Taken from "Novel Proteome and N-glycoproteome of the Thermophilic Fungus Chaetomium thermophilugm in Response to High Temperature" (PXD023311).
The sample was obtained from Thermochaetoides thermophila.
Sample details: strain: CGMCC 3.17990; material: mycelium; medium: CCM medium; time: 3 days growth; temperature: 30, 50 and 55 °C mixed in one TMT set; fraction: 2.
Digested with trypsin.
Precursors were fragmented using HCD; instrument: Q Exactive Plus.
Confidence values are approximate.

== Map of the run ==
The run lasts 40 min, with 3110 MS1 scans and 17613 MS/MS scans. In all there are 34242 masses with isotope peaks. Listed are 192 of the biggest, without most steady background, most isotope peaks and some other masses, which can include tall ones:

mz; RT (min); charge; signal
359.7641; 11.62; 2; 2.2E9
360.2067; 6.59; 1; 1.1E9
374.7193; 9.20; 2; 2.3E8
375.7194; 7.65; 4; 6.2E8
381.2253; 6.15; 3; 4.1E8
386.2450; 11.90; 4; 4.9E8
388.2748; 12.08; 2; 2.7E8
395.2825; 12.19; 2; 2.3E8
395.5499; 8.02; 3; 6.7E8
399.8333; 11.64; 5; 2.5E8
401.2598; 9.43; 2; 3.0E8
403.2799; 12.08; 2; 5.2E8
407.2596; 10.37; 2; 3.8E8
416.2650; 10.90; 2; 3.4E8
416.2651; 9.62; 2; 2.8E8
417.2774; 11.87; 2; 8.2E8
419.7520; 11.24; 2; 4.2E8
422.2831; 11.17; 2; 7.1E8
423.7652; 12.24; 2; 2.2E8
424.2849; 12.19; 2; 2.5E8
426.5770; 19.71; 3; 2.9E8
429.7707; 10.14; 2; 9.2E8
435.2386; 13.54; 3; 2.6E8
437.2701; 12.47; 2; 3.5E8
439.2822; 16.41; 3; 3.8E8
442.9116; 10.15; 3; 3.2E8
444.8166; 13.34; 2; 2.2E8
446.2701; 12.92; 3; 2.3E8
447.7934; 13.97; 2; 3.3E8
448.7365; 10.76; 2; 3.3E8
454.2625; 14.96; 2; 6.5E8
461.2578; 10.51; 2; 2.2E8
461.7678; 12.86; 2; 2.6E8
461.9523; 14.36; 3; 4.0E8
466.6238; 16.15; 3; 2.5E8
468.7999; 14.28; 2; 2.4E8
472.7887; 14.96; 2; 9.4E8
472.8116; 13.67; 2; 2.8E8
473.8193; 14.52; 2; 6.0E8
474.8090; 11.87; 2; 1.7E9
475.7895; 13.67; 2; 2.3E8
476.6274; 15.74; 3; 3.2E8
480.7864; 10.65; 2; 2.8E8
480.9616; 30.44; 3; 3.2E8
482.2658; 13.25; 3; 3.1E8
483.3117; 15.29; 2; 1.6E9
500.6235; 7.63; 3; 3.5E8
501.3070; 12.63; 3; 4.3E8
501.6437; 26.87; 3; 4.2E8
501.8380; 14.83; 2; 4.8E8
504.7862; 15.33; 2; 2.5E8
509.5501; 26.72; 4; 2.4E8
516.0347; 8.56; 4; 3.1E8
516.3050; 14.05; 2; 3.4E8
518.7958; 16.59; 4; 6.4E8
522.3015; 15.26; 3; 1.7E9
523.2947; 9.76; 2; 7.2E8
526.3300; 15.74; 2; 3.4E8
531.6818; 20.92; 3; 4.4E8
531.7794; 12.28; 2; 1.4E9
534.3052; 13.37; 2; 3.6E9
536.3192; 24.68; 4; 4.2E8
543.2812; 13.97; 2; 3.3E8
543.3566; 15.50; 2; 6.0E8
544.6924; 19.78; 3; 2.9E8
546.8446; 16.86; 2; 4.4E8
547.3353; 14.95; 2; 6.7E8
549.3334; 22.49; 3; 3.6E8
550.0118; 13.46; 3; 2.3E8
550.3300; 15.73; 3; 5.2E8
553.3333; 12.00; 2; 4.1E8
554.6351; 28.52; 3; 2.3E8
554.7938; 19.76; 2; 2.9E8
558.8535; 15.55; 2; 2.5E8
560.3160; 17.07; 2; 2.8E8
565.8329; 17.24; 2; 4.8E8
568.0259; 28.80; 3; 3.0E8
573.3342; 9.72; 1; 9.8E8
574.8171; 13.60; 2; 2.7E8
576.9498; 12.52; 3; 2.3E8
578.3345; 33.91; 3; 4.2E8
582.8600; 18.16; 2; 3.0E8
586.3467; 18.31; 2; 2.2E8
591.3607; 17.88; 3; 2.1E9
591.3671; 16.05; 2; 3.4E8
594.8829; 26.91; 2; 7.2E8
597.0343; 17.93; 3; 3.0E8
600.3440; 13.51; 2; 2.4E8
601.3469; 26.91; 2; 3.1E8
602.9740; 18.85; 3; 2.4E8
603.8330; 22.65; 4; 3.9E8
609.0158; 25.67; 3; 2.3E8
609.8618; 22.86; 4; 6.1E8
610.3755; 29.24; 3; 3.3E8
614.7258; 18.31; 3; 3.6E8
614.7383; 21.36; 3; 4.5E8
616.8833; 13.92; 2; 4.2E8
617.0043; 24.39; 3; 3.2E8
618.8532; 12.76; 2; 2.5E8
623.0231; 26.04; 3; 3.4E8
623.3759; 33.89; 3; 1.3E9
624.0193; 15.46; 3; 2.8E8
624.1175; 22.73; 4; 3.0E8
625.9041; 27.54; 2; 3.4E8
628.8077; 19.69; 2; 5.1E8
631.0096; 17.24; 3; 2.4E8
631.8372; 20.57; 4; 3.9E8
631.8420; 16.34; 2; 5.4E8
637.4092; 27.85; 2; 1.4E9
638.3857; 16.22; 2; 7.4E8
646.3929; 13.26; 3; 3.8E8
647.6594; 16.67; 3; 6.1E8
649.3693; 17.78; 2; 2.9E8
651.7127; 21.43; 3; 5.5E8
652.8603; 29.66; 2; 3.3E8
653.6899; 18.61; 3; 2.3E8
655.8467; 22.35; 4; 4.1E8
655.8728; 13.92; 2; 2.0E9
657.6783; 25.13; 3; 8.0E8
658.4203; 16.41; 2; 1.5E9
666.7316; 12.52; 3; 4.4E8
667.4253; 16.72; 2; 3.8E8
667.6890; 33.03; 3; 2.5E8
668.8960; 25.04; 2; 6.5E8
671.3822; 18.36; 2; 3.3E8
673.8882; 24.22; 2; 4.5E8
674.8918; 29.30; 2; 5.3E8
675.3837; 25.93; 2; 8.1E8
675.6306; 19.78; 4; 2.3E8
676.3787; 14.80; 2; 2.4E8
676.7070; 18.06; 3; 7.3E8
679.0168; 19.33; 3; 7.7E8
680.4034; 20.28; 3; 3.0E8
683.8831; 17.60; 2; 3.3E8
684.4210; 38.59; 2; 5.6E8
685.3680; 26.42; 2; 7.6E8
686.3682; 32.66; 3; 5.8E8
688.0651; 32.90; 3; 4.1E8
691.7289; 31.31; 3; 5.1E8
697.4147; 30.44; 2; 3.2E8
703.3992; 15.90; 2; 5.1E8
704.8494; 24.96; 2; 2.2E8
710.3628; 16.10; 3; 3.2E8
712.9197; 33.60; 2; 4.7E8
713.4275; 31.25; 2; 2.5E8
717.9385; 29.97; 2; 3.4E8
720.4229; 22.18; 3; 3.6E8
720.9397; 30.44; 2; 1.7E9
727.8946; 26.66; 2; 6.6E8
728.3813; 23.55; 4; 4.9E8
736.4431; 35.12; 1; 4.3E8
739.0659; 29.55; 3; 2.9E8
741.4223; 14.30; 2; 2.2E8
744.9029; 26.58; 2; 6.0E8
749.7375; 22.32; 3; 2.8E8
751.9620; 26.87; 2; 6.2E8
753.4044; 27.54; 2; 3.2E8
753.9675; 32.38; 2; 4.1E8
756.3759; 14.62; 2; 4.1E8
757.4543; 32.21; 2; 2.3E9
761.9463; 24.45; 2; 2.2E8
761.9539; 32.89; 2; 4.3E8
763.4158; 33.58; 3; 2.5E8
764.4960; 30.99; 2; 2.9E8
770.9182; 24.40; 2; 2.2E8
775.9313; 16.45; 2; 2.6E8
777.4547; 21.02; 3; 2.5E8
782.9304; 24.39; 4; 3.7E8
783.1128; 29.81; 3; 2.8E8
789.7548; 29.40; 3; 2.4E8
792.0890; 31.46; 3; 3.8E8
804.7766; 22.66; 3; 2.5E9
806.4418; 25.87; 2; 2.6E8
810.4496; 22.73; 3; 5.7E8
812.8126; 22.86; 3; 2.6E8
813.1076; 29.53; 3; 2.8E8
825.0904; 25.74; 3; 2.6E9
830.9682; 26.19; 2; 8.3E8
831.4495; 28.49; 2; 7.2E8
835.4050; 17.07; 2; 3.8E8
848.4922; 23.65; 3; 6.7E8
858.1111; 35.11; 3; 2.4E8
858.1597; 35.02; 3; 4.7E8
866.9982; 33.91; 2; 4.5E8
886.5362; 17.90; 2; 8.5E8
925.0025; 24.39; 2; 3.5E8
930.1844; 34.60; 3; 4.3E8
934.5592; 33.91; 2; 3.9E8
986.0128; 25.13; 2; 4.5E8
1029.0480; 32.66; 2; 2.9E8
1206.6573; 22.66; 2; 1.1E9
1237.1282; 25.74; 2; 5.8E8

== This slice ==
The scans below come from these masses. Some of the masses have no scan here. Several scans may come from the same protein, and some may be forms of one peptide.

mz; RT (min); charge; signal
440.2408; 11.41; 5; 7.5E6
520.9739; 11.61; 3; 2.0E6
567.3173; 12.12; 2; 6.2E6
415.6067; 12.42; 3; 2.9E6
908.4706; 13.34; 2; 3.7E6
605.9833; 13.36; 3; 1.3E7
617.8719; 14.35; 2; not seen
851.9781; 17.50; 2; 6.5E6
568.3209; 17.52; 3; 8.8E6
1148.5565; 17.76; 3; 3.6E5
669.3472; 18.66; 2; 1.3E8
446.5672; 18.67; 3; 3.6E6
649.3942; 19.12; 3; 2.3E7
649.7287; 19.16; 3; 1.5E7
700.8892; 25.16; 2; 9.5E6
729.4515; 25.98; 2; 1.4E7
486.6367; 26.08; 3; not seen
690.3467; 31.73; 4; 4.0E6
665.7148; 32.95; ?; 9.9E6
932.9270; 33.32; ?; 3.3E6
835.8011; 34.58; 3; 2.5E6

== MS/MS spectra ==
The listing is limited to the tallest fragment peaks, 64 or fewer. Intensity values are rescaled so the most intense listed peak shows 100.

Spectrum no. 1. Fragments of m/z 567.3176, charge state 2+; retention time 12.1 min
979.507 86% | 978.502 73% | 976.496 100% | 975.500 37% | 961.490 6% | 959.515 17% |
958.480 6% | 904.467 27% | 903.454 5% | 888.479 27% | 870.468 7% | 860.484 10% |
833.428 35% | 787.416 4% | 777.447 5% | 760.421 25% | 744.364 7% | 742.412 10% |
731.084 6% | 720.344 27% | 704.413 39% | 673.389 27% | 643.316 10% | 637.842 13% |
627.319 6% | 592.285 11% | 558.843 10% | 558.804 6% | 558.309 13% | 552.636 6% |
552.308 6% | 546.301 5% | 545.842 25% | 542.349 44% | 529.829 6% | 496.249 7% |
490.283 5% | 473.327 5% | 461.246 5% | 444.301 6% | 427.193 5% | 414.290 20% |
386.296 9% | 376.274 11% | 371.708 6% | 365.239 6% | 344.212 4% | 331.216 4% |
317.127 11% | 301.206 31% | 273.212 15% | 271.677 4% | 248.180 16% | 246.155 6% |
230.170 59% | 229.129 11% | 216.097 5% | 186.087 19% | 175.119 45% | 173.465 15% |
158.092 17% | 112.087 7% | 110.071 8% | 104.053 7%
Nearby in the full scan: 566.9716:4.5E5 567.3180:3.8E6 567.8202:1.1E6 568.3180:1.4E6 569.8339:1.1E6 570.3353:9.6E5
Fragment ions:
mz,ion
104.053,imm(M)
112.087,imm(R-NH3)
158.092,y1-NH3+
175.119,y1+
229.129,y2-NH3+
230.170,tag ion
246.155,y2+
273.212,a1+
301.206,b1+
386.296,a2+
414.290,b2+
461.246,y4+
542.349,b3+
558.309,prec-H2O++
558.804,prec-NH3++
592.285,y5+
673.389,b4+
720.344,y6+
742.412,b5-H2O+
760.421,b5+
833.428,y7+
860.484,a6+
870.468,b6-H2O+
888.479,b6+
959.515,b7+
Hits:
* [TMT6plex]-AIQMSQAR	very strong, 99%

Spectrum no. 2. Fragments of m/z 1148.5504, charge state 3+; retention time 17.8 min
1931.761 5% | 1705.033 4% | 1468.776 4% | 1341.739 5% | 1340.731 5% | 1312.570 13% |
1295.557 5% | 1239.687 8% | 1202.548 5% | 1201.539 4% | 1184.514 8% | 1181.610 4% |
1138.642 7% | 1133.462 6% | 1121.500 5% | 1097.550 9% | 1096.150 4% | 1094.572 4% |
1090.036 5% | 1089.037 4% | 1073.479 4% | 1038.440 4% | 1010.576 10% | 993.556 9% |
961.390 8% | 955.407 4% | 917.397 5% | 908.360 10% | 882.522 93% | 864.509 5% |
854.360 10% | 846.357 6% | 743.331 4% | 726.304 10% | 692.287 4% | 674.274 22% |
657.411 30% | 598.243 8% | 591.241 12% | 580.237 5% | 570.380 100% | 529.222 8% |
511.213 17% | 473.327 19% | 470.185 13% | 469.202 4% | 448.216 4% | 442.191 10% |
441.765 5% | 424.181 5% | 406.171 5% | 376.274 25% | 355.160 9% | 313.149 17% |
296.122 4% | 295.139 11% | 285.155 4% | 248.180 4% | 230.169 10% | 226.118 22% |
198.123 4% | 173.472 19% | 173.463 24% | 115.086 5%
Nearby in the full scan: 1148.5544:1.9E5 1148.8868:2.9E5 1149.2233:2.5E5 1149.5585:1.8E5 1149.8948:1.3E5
Fragment ions:
mz,ion
198.123,PQ-CO internal
226.118,PQ internal
230.169,tag ion
295.139,SPQ-H2O internal
296.122,b3-H2O+
313.149,SPQ internal
355.160,PGAE internal
376.274,y1+
424.181,b4-H2O+
441.765,y6++
442.191,b4+
470.185,PGAED internal
473.327,y2+
511.213,b5-H2O+
529.222,b5+
570.380,y3+
591.241,PQSYD internal
598.243,PGAEDQ internal
657.411,y4+
674.274,b6-H2O+
692.287,b6+
864.509,y6-H2O+
882.522,y6+
908.360,b8+
961.390,b9-H2O+
993.556,y7-NH3+
1010.576,y7+
1089.037,y18-NH3++
1097.550,y18++
1133.462,b11-H2O+
1138.642,y8+
1239.687,y9+
1340.731,y10+
1341.739,y10+ 13C
Hits:
* [Acetyl]-SSPQSYDTATAVPGAEDQQQTTQQPQSPPK[TMT6plex]	very strong, 99%

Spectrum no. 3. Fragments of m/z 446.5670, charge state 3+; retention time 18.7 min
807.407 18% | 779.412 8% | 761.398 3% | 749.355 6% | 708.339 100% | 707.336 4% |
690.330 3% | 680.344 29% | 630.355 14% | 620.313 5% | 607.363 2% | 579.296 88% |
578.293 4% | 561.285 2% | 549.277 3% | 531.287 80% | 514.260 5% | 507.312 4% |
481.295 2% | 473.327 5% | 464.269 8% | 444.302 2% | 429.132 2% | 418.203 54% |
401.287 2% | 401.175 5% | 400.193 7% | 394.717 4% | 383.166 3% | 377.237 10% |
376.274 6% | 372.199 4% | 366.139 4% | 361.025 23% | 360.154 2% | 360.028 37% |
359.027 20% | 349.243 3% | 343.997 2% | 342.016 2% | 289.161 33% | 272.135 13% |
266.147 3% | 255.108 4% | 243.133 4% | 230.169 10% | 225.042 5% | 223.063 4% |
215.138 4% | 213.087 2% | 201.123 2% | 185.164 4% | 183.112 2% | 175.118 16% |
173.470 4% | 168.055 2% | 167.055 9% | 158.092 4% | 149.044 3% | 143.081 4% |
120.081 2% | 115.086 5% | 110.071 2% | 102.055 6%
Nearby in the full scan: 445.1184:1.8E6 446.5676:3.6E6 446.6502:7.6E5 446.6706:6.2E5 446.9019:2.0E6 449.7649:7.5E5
Fragment ions:
mz,ion
102.055,imm(E)
120.081,imm(F)
158.092,y1-NH3+
175.118,y1+
215.138,IE-CO internal
230.169,tag ion
243.133,IE internal
266.147,y4++
272.135,y2-NH3+
289.161,y2+
349.243,a1+
377.237,b1+
400.193,y3-H2O+
401.175,y3-NH3+
418.203,y3+
464.269,b2+
514.260,y4-NH3+
531.287,y4+
561.285,b3-H2O+
579.296,b3+
630.355,y5+
680.344,a4+
690.330,b4-H2O+
708.339,b4+
779.412,a5+
807.407,b5+
Hits:
* [TMT6plex]-FSDEVIENR	very strong, 99%

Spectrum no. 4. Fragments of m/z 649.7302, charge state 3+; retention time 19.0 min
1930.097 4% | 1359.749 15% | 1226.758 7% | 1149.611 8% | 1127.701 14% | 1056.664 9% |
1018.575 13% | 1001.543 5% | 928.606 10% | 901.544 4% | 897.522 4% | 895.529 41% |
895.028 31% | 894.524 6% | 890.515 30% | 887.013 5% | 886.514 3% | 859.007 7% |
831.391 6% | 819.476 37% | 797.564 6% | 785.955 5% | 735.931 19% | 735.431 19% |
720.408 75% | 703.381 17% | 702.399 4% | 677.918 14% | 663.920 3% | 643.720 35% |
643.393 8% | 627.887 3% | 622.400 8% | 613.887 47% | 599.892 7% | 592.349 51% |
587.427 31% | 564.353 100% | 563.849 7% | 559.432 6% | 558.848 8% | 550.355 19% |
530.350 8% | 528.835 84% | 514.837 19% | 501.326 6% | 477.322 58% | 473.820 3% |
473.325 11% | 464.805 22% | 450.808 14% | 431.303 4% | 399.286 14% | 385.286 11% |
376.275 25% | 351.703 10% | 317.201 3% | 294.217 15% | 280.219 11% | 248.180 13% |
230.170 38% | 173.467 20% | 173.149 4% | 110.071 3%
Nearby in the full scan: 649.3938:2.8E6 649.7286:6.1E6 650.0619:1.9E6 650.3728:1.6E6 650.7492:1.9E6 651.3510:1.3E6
Fragment ions:
mz,ion
230.170,tag ion
294.217,b1++
351.703,y4-H2O++
376.275,y1+
399.286,b3++
464.805,b4++
477.322,y2+
528.835,b5++
559.432,a1+
564.353,b6++
587.427,b1+
592.349,y3+
613.887,b7++
643.393,prec-H2O+++
643.720,prec-NH3+++
677.918,b8++
702.399,y4-H2O+
703.381,y4-NH3+
720.408,y4+
735.431,b9++
735.931,b9++ 13C
785.955,b10++
797.564,b3+
819.476,y5+
890.515,y6+
928.606,b4+
1001.543,y7-NH3+
1018.575,y7+
1056.664,b5+
1127.701,b6+
1149.611,y8+
1226.758,b7+
1359.749,y10+
Hits:
* [TMT6plex]-K[TMT6plex]PLMQAVQDTK[TMT6plex] picked at isotope +1	very strong, 99%

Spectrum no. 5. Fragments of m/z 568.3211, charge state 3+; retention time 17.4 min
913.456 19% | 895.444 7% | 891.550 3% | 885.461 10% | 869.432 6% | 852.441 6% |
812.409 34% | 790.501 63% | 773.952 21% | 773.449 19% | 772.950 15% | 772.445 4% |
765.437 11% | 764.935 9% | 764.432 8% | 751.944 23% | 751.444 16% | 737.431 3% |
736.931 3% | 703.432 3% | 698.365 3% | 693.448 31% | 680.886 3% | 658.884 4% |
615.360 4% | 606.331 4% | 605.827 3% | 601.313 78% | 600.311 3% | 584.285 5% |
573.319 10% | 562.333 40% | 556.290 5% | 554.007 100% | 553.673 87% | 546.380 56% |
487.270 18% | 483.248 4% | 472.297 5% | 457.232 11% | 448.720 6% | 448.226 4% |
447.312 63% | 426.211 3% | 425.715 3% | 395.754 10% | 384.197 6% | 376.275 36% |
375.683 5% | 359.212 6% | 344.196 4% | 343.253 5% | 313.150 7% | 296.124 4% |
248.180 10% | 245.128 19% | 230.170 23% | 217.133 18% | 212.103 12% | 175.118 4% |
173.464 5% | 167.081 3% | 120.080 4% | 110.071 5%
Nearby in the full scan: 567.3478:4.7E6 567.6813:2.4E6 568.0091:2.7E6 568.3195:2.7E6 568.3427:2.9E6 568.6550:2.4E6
Fragment ions:
mz,ion
120.080,imm(F)
212.103,NP internal
217.133,PF-CO internal
230.170,tag ion
245.128,PF internal
313.150,PNT internal
344.196,PFV internal
359.212,b1+
376.275,y1+
395.754,y5++
447.312,y2+
487.270,b2+
546.380,y3+
573.319,a3+
584.285,b3-NH3+
601.313,b3+
693.448,y4+
698.365,b4+
790.501,y5+
812.409,b5+
885.461,a6+
891.550,y6+
895.444,b6-H2O+
913.456,b6+
Hits:
* [TMT6plex]-EQNPNTPFVAK[TMT6plex]	very strong, 99%

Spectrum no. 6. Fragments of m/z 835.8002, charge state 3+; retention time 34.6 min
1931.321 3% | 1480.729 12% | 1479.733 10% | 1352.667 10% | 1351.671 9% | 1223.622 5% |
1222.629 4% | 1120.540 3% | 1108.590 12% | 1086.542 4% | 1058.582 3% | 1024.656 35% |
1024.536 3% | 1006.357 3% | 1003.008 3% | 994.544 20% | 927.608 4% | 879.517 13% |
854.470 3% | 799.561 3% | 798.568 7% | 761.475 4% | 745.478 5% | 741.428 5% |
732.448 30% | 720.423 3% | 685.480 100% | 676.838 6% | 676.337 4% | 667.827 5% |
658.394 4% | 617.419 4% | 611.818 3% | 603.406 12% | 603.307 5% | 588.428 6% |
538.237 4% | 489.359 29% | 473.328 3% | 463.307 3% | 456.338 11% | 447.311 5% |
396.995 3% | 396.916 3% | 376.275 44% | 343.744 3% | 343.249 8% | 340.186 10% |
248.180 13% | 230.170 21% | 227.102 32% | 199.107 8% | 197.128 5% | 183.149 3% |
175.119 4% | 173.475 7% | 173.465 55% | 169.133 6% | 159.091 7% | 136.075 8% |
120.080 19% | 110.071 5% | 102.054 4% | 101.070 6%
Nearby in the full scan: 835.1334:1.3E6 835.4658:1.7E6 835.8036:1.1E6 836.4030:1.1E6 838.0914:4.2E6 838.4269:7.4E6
Fragment ions:
mz,ion
101.070,imm(Q)
102.054,imm(E)
120.080,imm(F)
169.133,PV-CO internal
197.128,PV internal
199.107,PE-CO internal
227.102,PE internal
230.170,tag ion
340.186,PEI internal
376.275,y1+
456.338,b2+
489.359,y2+
588.428,y3+
603.406,b3+
685.480,y4+
732.448,b4+
798.568,y5+
879.517,b5+
927.608,y6+
994.544,b6+
1024.536,y15++
1024.656,y7+
1108.590,b7+
1222.629,b8+
1223.622,b8+ 13C
1351.671,b9+
1352.667,b9+ 13C
1479.733,b10+
1480.729,b10+ 13C
Hits:
* [TMT6plex]-ILFEFDNNEQPEIPVLK[TMT6plex] picked at isotope +2	very strong, 99%

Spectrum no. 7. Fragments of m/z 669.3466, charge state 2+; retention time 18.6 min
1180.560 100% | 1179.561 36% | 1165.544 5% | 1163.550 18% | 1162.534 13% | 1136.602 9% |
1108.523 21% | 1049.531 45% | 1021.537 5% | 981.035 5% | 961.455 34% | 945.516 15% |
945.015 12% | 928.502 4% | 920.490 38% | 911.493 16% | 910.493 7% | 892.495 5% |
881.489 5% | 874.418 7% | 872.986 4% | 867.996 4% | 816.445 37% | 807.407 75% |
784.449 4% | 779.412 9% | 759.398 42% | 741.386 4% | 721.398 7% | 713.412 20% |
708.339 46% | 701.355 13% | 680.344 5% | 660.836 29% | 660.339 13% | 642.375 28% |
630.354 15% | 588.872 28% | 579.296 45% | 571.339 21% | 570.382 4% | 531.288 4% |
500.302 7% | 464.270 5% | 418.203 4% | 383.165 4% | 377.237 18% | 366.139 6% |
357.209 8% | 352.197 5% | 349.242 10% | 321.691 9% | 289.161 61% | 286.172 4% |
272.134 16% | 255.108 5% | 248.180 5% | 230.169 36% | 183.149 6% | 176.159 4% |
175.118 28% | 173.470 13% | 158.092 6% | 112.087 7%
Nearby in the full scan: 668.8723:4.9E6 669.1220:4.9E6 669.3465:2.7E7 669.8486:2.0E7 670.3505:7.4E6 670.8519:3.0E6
Same neutral mass as scan 3, at another charge and at about the same time. Recurring here: scan 3's b3+, b4+, b5+, y1+, y2+, y3+, y4+ and y5+.
Fragment ions:
mz,ion
112.087,imm(R-NH3)
158.092,y1-NH3+
175.118,y1+
230.169,tag ion
272.134,y2-NH3+
289.161,y2+
349.242,a1+
377.237,b1+
418.203,y3+
464.270,b2+
531.288,y4+
579.296,b3+
630.354,y5+
660.339,prec-H2O++
660.836,prec-NH3++
680.344,a4+
708.339,b4+
741.386,y6-H2O+
759.398,y6+
779.412,a5+
807.407,b5+
874.418,y7+
892.495,a6+
920.490,b6+
961.455,y8+
1021.537,a7+
1049.531,b7+
Hits:
* [TMT6plex]-FSDEVIENR	very strong, 99%

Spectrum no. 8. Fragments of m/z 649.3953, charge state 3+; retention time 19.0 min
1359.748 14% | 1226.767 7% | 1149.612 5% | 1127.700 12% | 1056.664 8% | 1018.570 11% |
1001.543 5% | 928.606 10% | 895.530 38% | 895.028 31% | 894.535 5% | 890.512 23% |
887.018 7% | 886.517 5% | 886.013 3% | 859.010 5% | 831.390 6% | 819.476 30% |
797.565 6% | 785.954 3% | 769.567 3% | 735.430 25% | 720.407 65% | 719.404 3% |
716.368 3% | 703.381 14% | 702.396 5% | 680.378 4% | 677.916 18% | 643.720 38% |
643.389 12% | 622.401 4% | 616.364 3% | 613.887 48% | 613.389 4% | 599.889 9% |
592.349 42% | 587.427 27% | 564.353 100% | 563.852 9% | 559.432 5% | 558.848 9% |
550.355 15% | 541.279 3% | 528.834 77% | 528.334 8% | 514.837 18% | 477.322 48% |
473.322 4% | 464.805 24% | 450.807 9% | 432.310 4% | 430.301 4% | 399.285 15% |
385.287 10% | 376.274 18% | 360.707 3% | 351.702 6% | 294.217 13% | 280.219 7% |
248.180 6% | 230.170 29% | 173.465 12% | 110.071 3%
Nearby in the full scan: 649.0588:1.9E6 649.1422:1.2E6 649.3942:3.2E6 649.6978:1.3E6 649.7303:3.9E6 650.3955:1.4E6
Fragment ions:
mz,ion
230.170,tag ion
294.217,b1++
351.702,y4-H2O++
360.707,y4++
376.274,y1+
399.285,b3++
464.805,b4++
477.322,y2+
528.834,b5++
541.279,PLMQA internal
559.432,a1+
564.353,b6++
587.427,b1+
592.349,y3+
613.887,b7++
643.389,prec-H2O+++
643.720,prec-NH3+++
677.916,b8++
680.378,y10++
702.396,y4-H2O+
703.381,y4-NH3+
720.407,y4+
735.430,b9++
769.567,a3+
785.954,b10++
797.565,b3+
819.476,y5+
890.512,y6+
928.606,b4+
1001.543,y7-NH3+
1018.570,y7+
1056.664,b5+
1127.700,b6+
1149.612,y8+
1226.767,b7+
1359.748,y10+
Hits:
* [TMT6plex]-K[TMT6plex]PLMQAVQDTK[TMT6plex]	very strong, 99%

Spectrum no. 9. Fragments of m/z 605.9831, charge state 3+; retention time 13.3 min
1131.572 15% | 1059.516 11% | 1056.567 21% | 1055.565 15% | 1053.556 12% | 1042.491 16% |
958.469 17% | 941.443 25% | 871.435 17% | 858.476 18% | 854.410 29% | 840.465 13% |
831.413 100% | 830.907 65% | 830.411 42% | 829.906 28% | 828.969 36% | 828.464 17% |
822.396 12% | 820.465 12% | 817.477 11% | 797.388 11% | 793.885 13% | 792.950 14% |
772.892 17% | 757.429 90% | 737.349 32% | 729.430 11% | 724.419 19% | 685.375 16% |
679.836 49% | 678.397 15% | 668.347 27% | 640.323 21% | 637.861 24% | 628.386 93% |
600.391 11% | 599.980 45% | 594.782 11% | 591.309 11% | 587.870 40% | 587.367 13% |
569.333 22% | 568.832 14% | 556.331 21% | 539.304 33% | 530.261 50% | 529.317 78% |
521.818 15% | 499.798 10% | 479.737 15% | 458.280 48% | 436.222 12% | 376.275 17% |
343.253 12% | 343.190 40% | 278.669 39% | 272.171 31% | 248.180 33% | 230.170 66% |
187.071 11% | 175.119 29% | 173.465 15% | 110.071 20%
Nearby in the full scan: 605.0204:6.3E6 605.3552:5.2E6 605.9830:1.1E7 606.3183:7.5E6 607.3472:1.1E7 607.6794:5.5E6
Fragment ions:
mz,ion
175.119,y1+
187.071,DA internal
230.170,tag ion
272.171,y2+
278.669,y5++
343.190,y6++
343.253,b1+
436.222,y8++
458.280,b2+
479.737,y9++
529.317,b3+
530.261,y10++
539.304,y5-NH3+
556.331,y5+
594.782,y11++
599.980,prec-H2O+++
600.391,a4+
628.386,b4+
668.347,y6-NH3+
679.836,y13++
685.375,y6+
729.430,a5+
737.349,y14++
757.429,b5+
772.892,b13++
797.388,y7-NH3+
840.465,b6-H2O+
854.410,y8-NH3+
858.476,b6+
871.435,y8+
941.443,y9-NH3+
958.469,y9+
1042.491,y10-NH3+
1059.516,y10+
1131.572,b9+
Hits:
* [TMT6plex]-LDAVETSGEEGARPR	very strong, 99%

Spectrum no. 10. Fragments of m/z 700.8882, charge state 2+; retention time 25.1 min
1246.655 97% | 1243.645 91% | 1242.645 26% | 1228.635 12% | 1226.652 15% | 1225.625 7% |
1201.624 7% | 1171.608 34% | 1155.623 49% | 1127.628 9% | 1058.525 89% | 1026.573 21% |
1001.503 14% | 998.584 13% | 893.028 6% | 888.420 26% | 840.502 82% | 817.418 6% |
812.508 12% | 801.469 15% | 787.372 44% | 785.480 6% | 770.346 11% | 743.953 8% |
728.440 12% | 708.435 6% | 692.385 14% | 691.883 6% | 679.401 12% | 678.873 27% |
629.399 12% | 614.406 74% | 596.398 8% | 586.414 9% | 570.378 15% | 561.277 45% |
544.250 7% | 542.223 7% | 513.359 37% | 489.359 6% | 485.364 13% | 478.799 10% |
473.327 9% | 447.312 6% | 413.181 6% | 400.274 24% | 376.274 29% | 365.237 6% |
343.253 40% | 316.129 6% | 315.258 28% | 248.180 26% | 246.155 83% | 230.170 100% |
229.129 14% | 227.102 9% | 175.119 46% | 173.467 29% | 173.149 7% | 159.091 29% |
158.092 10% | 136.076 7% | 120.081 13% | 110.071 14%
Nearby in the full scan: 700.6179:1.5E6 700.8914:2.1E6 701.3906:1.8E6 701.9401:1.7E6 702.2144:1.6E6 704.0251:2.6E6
Fragment ions:
mz,ion
158.092,y1-NH3+
159.091,imm(W)
175.119,y1+
227.102,PE internal
229.129,y2-NH3+
230.170,tag ion
246.155,y2+
315.258,a1+
316.129,EW internal
343.253,b1+
400.274,b2+
413.181,PEW internal
485.364,a3+
513.359,b3+
542.223,PEWE internal
544.250,y4-NH3+
561.277,y4+
586.414,a4+
596.398,b4-H2O+
614.406,b4+
691.883,prec-H2O++
770.346,y6-NH3+
787.372,y6+
812.508,a6+
840.502,b6+
888.420,y7+
998.584,a7+
1001.503,y8+
1026.573,b7+
1058.525,y9+
1127.628,a8+
1155.623,b8+
1226.652,b9+
Hits:
* [TMT6plex]-LGLTPEWEAR	very strong, 99%

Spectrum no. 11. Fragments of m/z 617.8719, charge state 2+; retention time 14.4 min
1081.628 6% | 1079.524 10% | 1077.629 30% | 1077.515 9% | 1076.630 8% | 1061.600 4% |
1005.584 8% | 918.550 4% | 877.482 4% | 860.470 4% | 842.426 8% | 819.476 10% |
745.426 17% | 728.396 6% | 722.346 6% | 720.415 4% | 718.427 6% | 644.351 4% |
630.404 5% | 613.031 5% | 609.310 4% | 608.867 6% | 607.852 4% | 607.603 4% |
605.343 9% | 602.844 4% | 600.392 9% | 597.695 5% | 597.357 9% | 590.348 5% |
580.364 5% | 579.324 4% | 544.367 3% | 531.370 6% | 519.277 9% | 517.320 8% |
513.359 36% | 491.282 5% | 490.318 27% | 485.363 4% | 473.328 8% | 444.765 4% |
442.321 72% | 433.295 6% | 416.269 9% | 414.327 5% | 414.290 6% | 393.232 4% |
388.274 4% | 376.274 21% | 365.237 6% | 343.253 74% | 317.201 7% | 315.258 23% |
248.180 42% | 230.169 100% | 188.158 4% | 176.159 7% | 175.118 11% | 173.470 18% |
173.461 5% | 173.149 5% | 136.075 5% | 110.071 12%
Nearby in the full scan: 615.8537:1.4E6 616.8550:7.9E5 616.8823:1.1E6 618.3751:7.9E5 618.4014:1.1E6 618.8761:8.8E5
Fragment ions:
mz,ion
230.169,tag ion
317.201,b1+
376.274,y1+
388.274,a2+
416.269,b2+
490.318,y2+
517.320,b3+
605.343,y3+
608.867,prec-H2O++
630.404,b4+
718.427,y4+
745.426,b5+
819.476,y5+
918.550,y6+
Hits:
* [TMT6plex]-SVTIDNK[TMT6plex]	very strong, 99%

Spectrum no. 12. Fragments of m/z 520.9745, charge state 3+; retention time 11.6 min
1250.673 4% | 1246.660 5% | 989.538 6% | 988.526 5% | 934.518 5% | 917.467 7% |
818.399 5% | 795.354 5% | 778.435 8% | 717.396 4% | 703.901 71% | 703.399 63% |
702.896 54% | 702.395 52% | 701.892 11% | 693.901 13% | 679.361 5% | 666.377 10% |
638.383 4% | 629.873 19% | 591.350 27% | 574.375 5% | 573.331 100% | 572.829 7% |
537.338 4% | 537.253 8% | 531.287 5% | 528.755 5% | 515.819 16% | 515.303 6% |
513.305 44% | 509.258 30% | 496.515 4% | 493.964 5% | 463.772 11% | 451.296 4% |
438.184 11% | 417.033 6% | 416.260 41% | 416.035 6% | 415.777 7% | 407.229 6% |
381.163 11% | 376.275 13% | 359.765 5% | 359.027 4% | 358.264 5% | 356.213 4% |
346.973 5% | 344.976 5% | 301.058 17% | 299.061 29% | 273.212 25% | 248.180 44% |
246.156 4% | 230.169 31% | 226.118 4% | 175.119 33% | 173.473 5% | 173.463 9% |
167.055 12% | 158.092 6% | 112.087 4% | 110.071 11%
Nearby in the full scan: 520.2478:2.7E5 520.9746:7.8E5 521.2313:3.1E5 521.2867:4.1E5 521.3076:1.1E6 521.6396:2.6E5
Fragment ions:
mz,ion
112.087,imm(R-NH3)
158.092,y1-NH3+
175.119,y1+
230.169,tag ion
415.777,b4++
416.260,y3+
451.296,b5++
515.303,prec-NH3+++
515.819,b6++
531.287,y4+
573.331,b7++
629.873,b8++
693.901,b9++
818.399,y7+
917.467,y8+
Hits:
* [TMT6plex]-GK[TMT6plex]VSAEDLQR	very strong, 99%

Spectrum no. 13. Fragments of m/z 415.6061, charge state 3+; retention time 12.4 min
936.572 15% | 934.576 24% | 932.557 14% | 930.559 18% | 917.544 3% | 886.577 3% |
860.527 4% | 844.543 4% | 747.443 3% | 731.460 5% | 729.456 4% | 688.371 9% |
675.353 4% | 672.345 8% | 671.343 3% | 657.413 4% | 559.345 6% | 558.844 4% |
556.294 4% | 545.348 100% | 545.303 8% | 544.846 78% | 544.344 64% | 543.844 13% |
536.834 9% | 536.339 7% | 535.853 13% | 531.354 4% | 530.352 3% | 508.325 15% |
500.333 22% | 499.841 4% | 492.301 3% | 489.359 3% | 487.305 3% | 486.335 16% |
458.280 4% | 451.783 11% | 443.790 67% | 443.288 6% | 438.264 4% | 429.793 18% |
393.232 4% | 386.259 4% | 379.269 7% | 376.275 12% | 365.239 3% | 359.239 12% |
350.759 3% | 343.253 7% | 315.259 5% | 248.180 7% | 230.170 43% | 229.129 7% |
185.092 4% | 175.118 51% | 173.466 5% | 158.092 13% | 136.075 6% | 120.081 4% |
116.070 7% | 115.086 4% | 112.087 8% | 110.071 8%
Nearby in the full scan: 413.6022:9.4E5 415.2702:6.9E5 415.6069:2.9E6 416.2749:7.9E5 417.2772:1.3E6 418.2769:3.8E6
Fragment ions:
mz,ion
112.087,imm(R-NH3)
158.092,y1-NH3+
175.118,y1+
229.129,y2-NH3+
230.170,tag ion
315.259,a1+
343.253,b1+
350.759,b2++
359.239,y3+
379.269,b3++
443.790,b4++
451.783,y6++
500.333,b5++
535.853,b6++
545.303,y5+
657.413,K[TMT6plex]GEI internal
886.577,b4+
Hits:
* [TMT6plex]-LK[TMT6plex]GEIAR	very strong, 99%

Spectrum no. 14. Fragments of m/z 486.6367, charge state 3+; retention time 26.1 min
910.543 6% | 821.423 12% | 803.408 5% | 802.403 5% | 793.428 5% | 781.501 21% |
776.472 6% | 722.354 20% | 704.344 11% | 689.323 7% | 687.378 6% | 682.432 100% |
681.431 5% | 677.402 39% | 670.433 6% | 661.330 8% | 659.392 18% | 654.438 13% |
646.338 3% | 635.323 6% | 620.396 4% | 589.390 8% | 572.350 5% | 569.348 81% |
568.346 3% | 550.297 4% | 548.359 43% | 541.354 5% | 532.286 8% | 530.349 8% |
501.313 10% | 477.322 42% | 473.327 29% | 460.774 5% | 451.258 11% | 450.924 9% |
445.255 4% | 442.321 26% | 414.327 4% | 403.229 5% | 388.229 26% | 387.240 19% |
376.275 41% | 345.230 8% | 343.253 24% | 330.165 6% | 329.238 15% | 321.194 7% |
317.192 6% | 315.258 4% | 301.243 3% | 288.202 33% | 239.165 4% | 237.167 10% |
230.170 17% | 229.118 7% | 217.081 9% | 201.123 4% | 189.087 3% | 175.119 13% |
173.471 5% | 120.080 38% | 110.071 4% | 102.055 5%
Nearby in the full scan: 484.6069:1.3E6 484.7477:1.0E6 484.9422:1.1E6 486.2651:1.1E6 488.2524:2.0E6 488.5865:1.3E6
Fragment ions:
mz,ion
102.055,imm(E)
201.123,VE-CO internal
229.118,VE internal
230.170,tag ion
239.165,y2++
315.258,a1+
343.253,b1+
376.275,y1+
477.322,y2+
530.349,y3-H2O+
541.354,a3+
548.359,y3+
569.348,b3+
654.438,a4+
659.392,y4-H2O+
677.402,y4+
682.432,b4+
776.472,y5+
781.501,b5+
910.543,b6+
Hits:
* [TMT6plex]-LPEIVEATK[TMT6plex]	very strong, 99%

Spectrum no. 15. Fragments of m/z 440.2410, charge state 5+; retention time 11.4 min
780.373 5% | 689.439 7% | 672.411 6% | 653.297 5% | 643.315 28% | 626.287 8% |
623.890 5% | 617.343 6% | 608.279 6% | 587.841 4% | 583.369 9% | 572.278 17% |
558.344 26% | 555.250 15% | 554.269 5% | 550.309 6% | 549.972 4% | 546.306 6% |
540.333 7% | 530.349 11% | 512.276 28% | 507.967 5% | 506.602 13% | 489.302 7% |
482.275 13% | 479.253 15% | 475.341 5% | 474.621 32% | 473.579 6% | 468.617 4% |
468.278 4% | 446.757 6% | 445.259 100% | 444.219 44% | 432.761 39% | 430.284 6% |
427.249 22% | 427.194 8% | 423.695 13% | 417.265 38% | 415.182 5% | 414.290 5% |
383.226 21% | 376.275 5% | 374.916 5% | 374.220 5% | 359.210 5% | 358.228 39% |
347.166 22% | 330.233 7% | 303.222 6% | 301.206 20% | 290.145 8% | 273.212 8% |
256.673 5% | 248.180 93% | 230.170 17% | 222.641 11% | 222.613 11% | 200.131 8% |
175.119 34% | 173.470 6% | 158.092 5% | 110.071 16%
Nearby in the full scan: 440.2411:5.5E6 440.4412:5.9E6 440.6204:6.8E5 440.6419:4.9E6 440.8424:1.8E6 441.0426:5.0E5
Fragment ions: nothing assigned
Hits: not identified

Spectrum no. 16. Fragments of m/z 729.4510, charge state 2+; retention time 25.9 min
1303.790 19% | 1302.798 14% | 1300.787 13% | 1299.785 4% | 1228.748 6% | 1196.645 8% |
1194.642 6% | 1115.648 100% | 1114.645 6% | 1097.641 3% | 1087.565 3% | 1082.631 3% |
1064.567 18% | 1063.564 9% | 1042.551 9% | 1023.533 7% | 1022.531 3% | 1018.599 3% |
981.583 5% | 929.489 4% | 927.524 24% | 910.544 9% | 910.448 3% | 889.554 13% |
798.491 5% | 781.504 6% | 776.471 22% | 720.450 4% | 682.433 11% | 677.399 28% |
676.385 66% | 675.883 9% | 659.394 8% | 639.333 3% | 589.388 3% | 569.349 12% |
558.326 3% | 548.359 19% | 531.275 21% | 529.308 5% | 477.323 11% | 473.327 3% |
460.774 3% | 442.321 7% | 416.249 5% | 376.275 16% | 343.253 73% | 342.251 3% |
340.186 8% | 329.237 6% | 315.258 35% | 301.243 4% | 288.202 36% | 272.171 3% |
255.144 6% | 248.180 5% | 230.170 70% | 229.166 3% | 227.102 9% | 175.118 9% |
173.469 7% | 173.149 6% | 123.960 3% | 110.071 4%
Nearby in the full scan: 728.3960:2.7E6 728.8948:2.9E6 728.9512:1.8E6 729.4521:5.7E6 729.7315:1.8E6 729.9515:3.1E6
The same neutral mass as scan 14, in a different charge state and at about the same time. The peaks in common include that scan's b4+, b5+, b6+, y1+, y2+, y3+, y4+ and y5+.
Fragment ions:
mz,ion
227.102,PE internal
230.170,tag ion
315.258,a1+
340.186,PEI internal
343.253,b1+
376.275,y1+
477.323,y2+
548.359,y3+
558.326,y8++
569.349,b3+
639.333,PEIVEA internal
659.394,y4-H2O+
677.399,y4+
682.433,b4+
720.450,prec-H2O++
776.471,y5+
781.504,b5+
889.554,y6+
910.544,b6+
981.583,b7+
1018.599,y7+
1082.631,b8+
1097.641,y8-H2O+
1115.648,y8+
Hits:
* [TMT6plex]-LPEIVEATK[TMT6plex]	very strong, 99%

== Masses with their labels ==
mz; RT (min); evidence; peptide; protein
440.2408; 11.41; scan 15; unlabelled; -
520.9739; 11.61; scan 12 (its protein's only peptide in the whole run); [TMT6plex]-GK[TMT6plex]VSAEDLQR; Uncharacterized protein (G0SEB4) (rests on one peptide)
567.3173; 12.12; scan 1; [TMT6plex]-AIQMSQAR; Pro-apoptotic serine protease NMA111 (G0S3Y1)
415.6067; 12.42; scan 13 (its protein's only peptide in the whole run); [TMT6plex]-LK[TMT6plex]GEIAR; Uncharacterized protein (G0S5K3) (rests on one peptide)
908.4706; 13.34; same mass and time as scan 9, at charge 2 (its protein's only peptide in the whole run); [TMT6plex]-LDAVETSGEEGARPR; BAG domain-containing protein (G0SH62) (rests on one peptide)
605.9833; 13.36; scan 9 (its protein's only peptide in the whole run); [TMT6plex]-LDAVETSGEEGARPR; BAG domain-containing protein (G0SH62) (rests on one peptide)
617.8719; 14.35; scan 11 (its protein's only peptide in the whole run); [TMT6plex]-SVTIDNK[TMT6plex]; Structural maintenance of chromosomes protein 4 (G0S2G2) (rests on one peptide)
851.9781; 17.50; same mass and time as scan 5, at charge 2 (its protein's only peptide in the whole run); [TMT6plex]-EQNPNTPFVAK[TMT6plex]; Endoplasmic oxidoreductin-1 (G0SCV7) (rests on one peptide)
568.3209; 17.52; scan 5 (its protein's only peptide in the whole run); [TMT6plex]-EQNPNTPFVAK[TMT6plex]; Endoplasmic oxidoreductin-1 (G0SCV7) (rests on one peptide)
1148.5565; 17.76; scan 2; [Acetyl]-SSPQSYDTATAVPGAEDQQQTTQQPQSPPK[TMT6plex]; Sorting nexin-3 (G0S0X3)
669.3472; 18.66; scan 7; [TMT6plex]-FSDEVIENR; Sorting nexin-3 (G0S0X3)
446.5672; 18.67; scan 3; [TMT6plex]-FSDEVIENR; Sorting nexin-3 (G0S0X3)
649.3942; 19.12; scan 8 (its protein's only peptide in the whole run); [TMT6plex]-K[TMT6plex]PLMQAVQDTK[TMT6plex]; ATP-dependent 6-phosphofructokinase (G0S1R4) (rests on one peptide)
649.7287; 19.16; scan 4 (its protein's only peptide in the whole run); [TMT6plex]-K[TMT6plex]PLMQAVQDTK[TMT6plex] picked at isotope +1; ATP-dependent 6-phosphofructokinase (G0S1R4) (rests on one peptide)
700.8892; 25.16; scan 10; [TMT6plex]-LGLTPEWEAR; Pro-apoptotic serine protease NMA111 (G0S3Y1)
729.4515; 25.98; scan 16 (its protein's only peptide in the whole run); [TMT6plex]-LPEIVEATK[TMT6plex]; D-lactate dehydrogenase (cytochrome) (G0SHU4) (rests on one peptide)
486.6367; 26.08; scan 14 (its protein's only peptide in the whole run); [TMT6plex]-LPEIVEATK[TMT6plex]; D-lactate dehydrogenase (cytochrome) (G0SHU4) (rests on one peptide)
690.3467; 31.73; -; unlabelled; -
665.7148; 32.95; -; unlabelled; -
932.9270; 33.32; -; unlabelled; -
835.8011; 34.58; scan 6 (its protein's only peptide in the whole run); [TMT6plex]-ILFEFDNNEQPEIPVLK[TMT6plex] picked at isotope +2; Endoplasmic oxidoreductin-1 (G0SCV7) (rests on one peptide)

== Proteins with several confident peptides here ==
- Scans 1 and 10: 2 peptides of Pro-apoptotic serine protease NMA111 (CTHT_0039280, G0S3Y1, Chaetomium thermophilum). These scans cover residues 308-317 and 775-782 of its 1033 residues.
- Scans 2, 3 and 7: 2 peptides of Sorting nexin-3 (CTHT_0011560, G0S0X3, Chaetomium thermophilum). These scans cover residues 2-31 and 149-157 of its 195 residues.
- Scans 5 and 6: 2 peptides of Endoplasmic oxidoreductin-1 (CTHT_0058530, G0SCV7, Chaetomium thermophilum). These scans cover residues 264-274 and 443-459 of its 630 residues.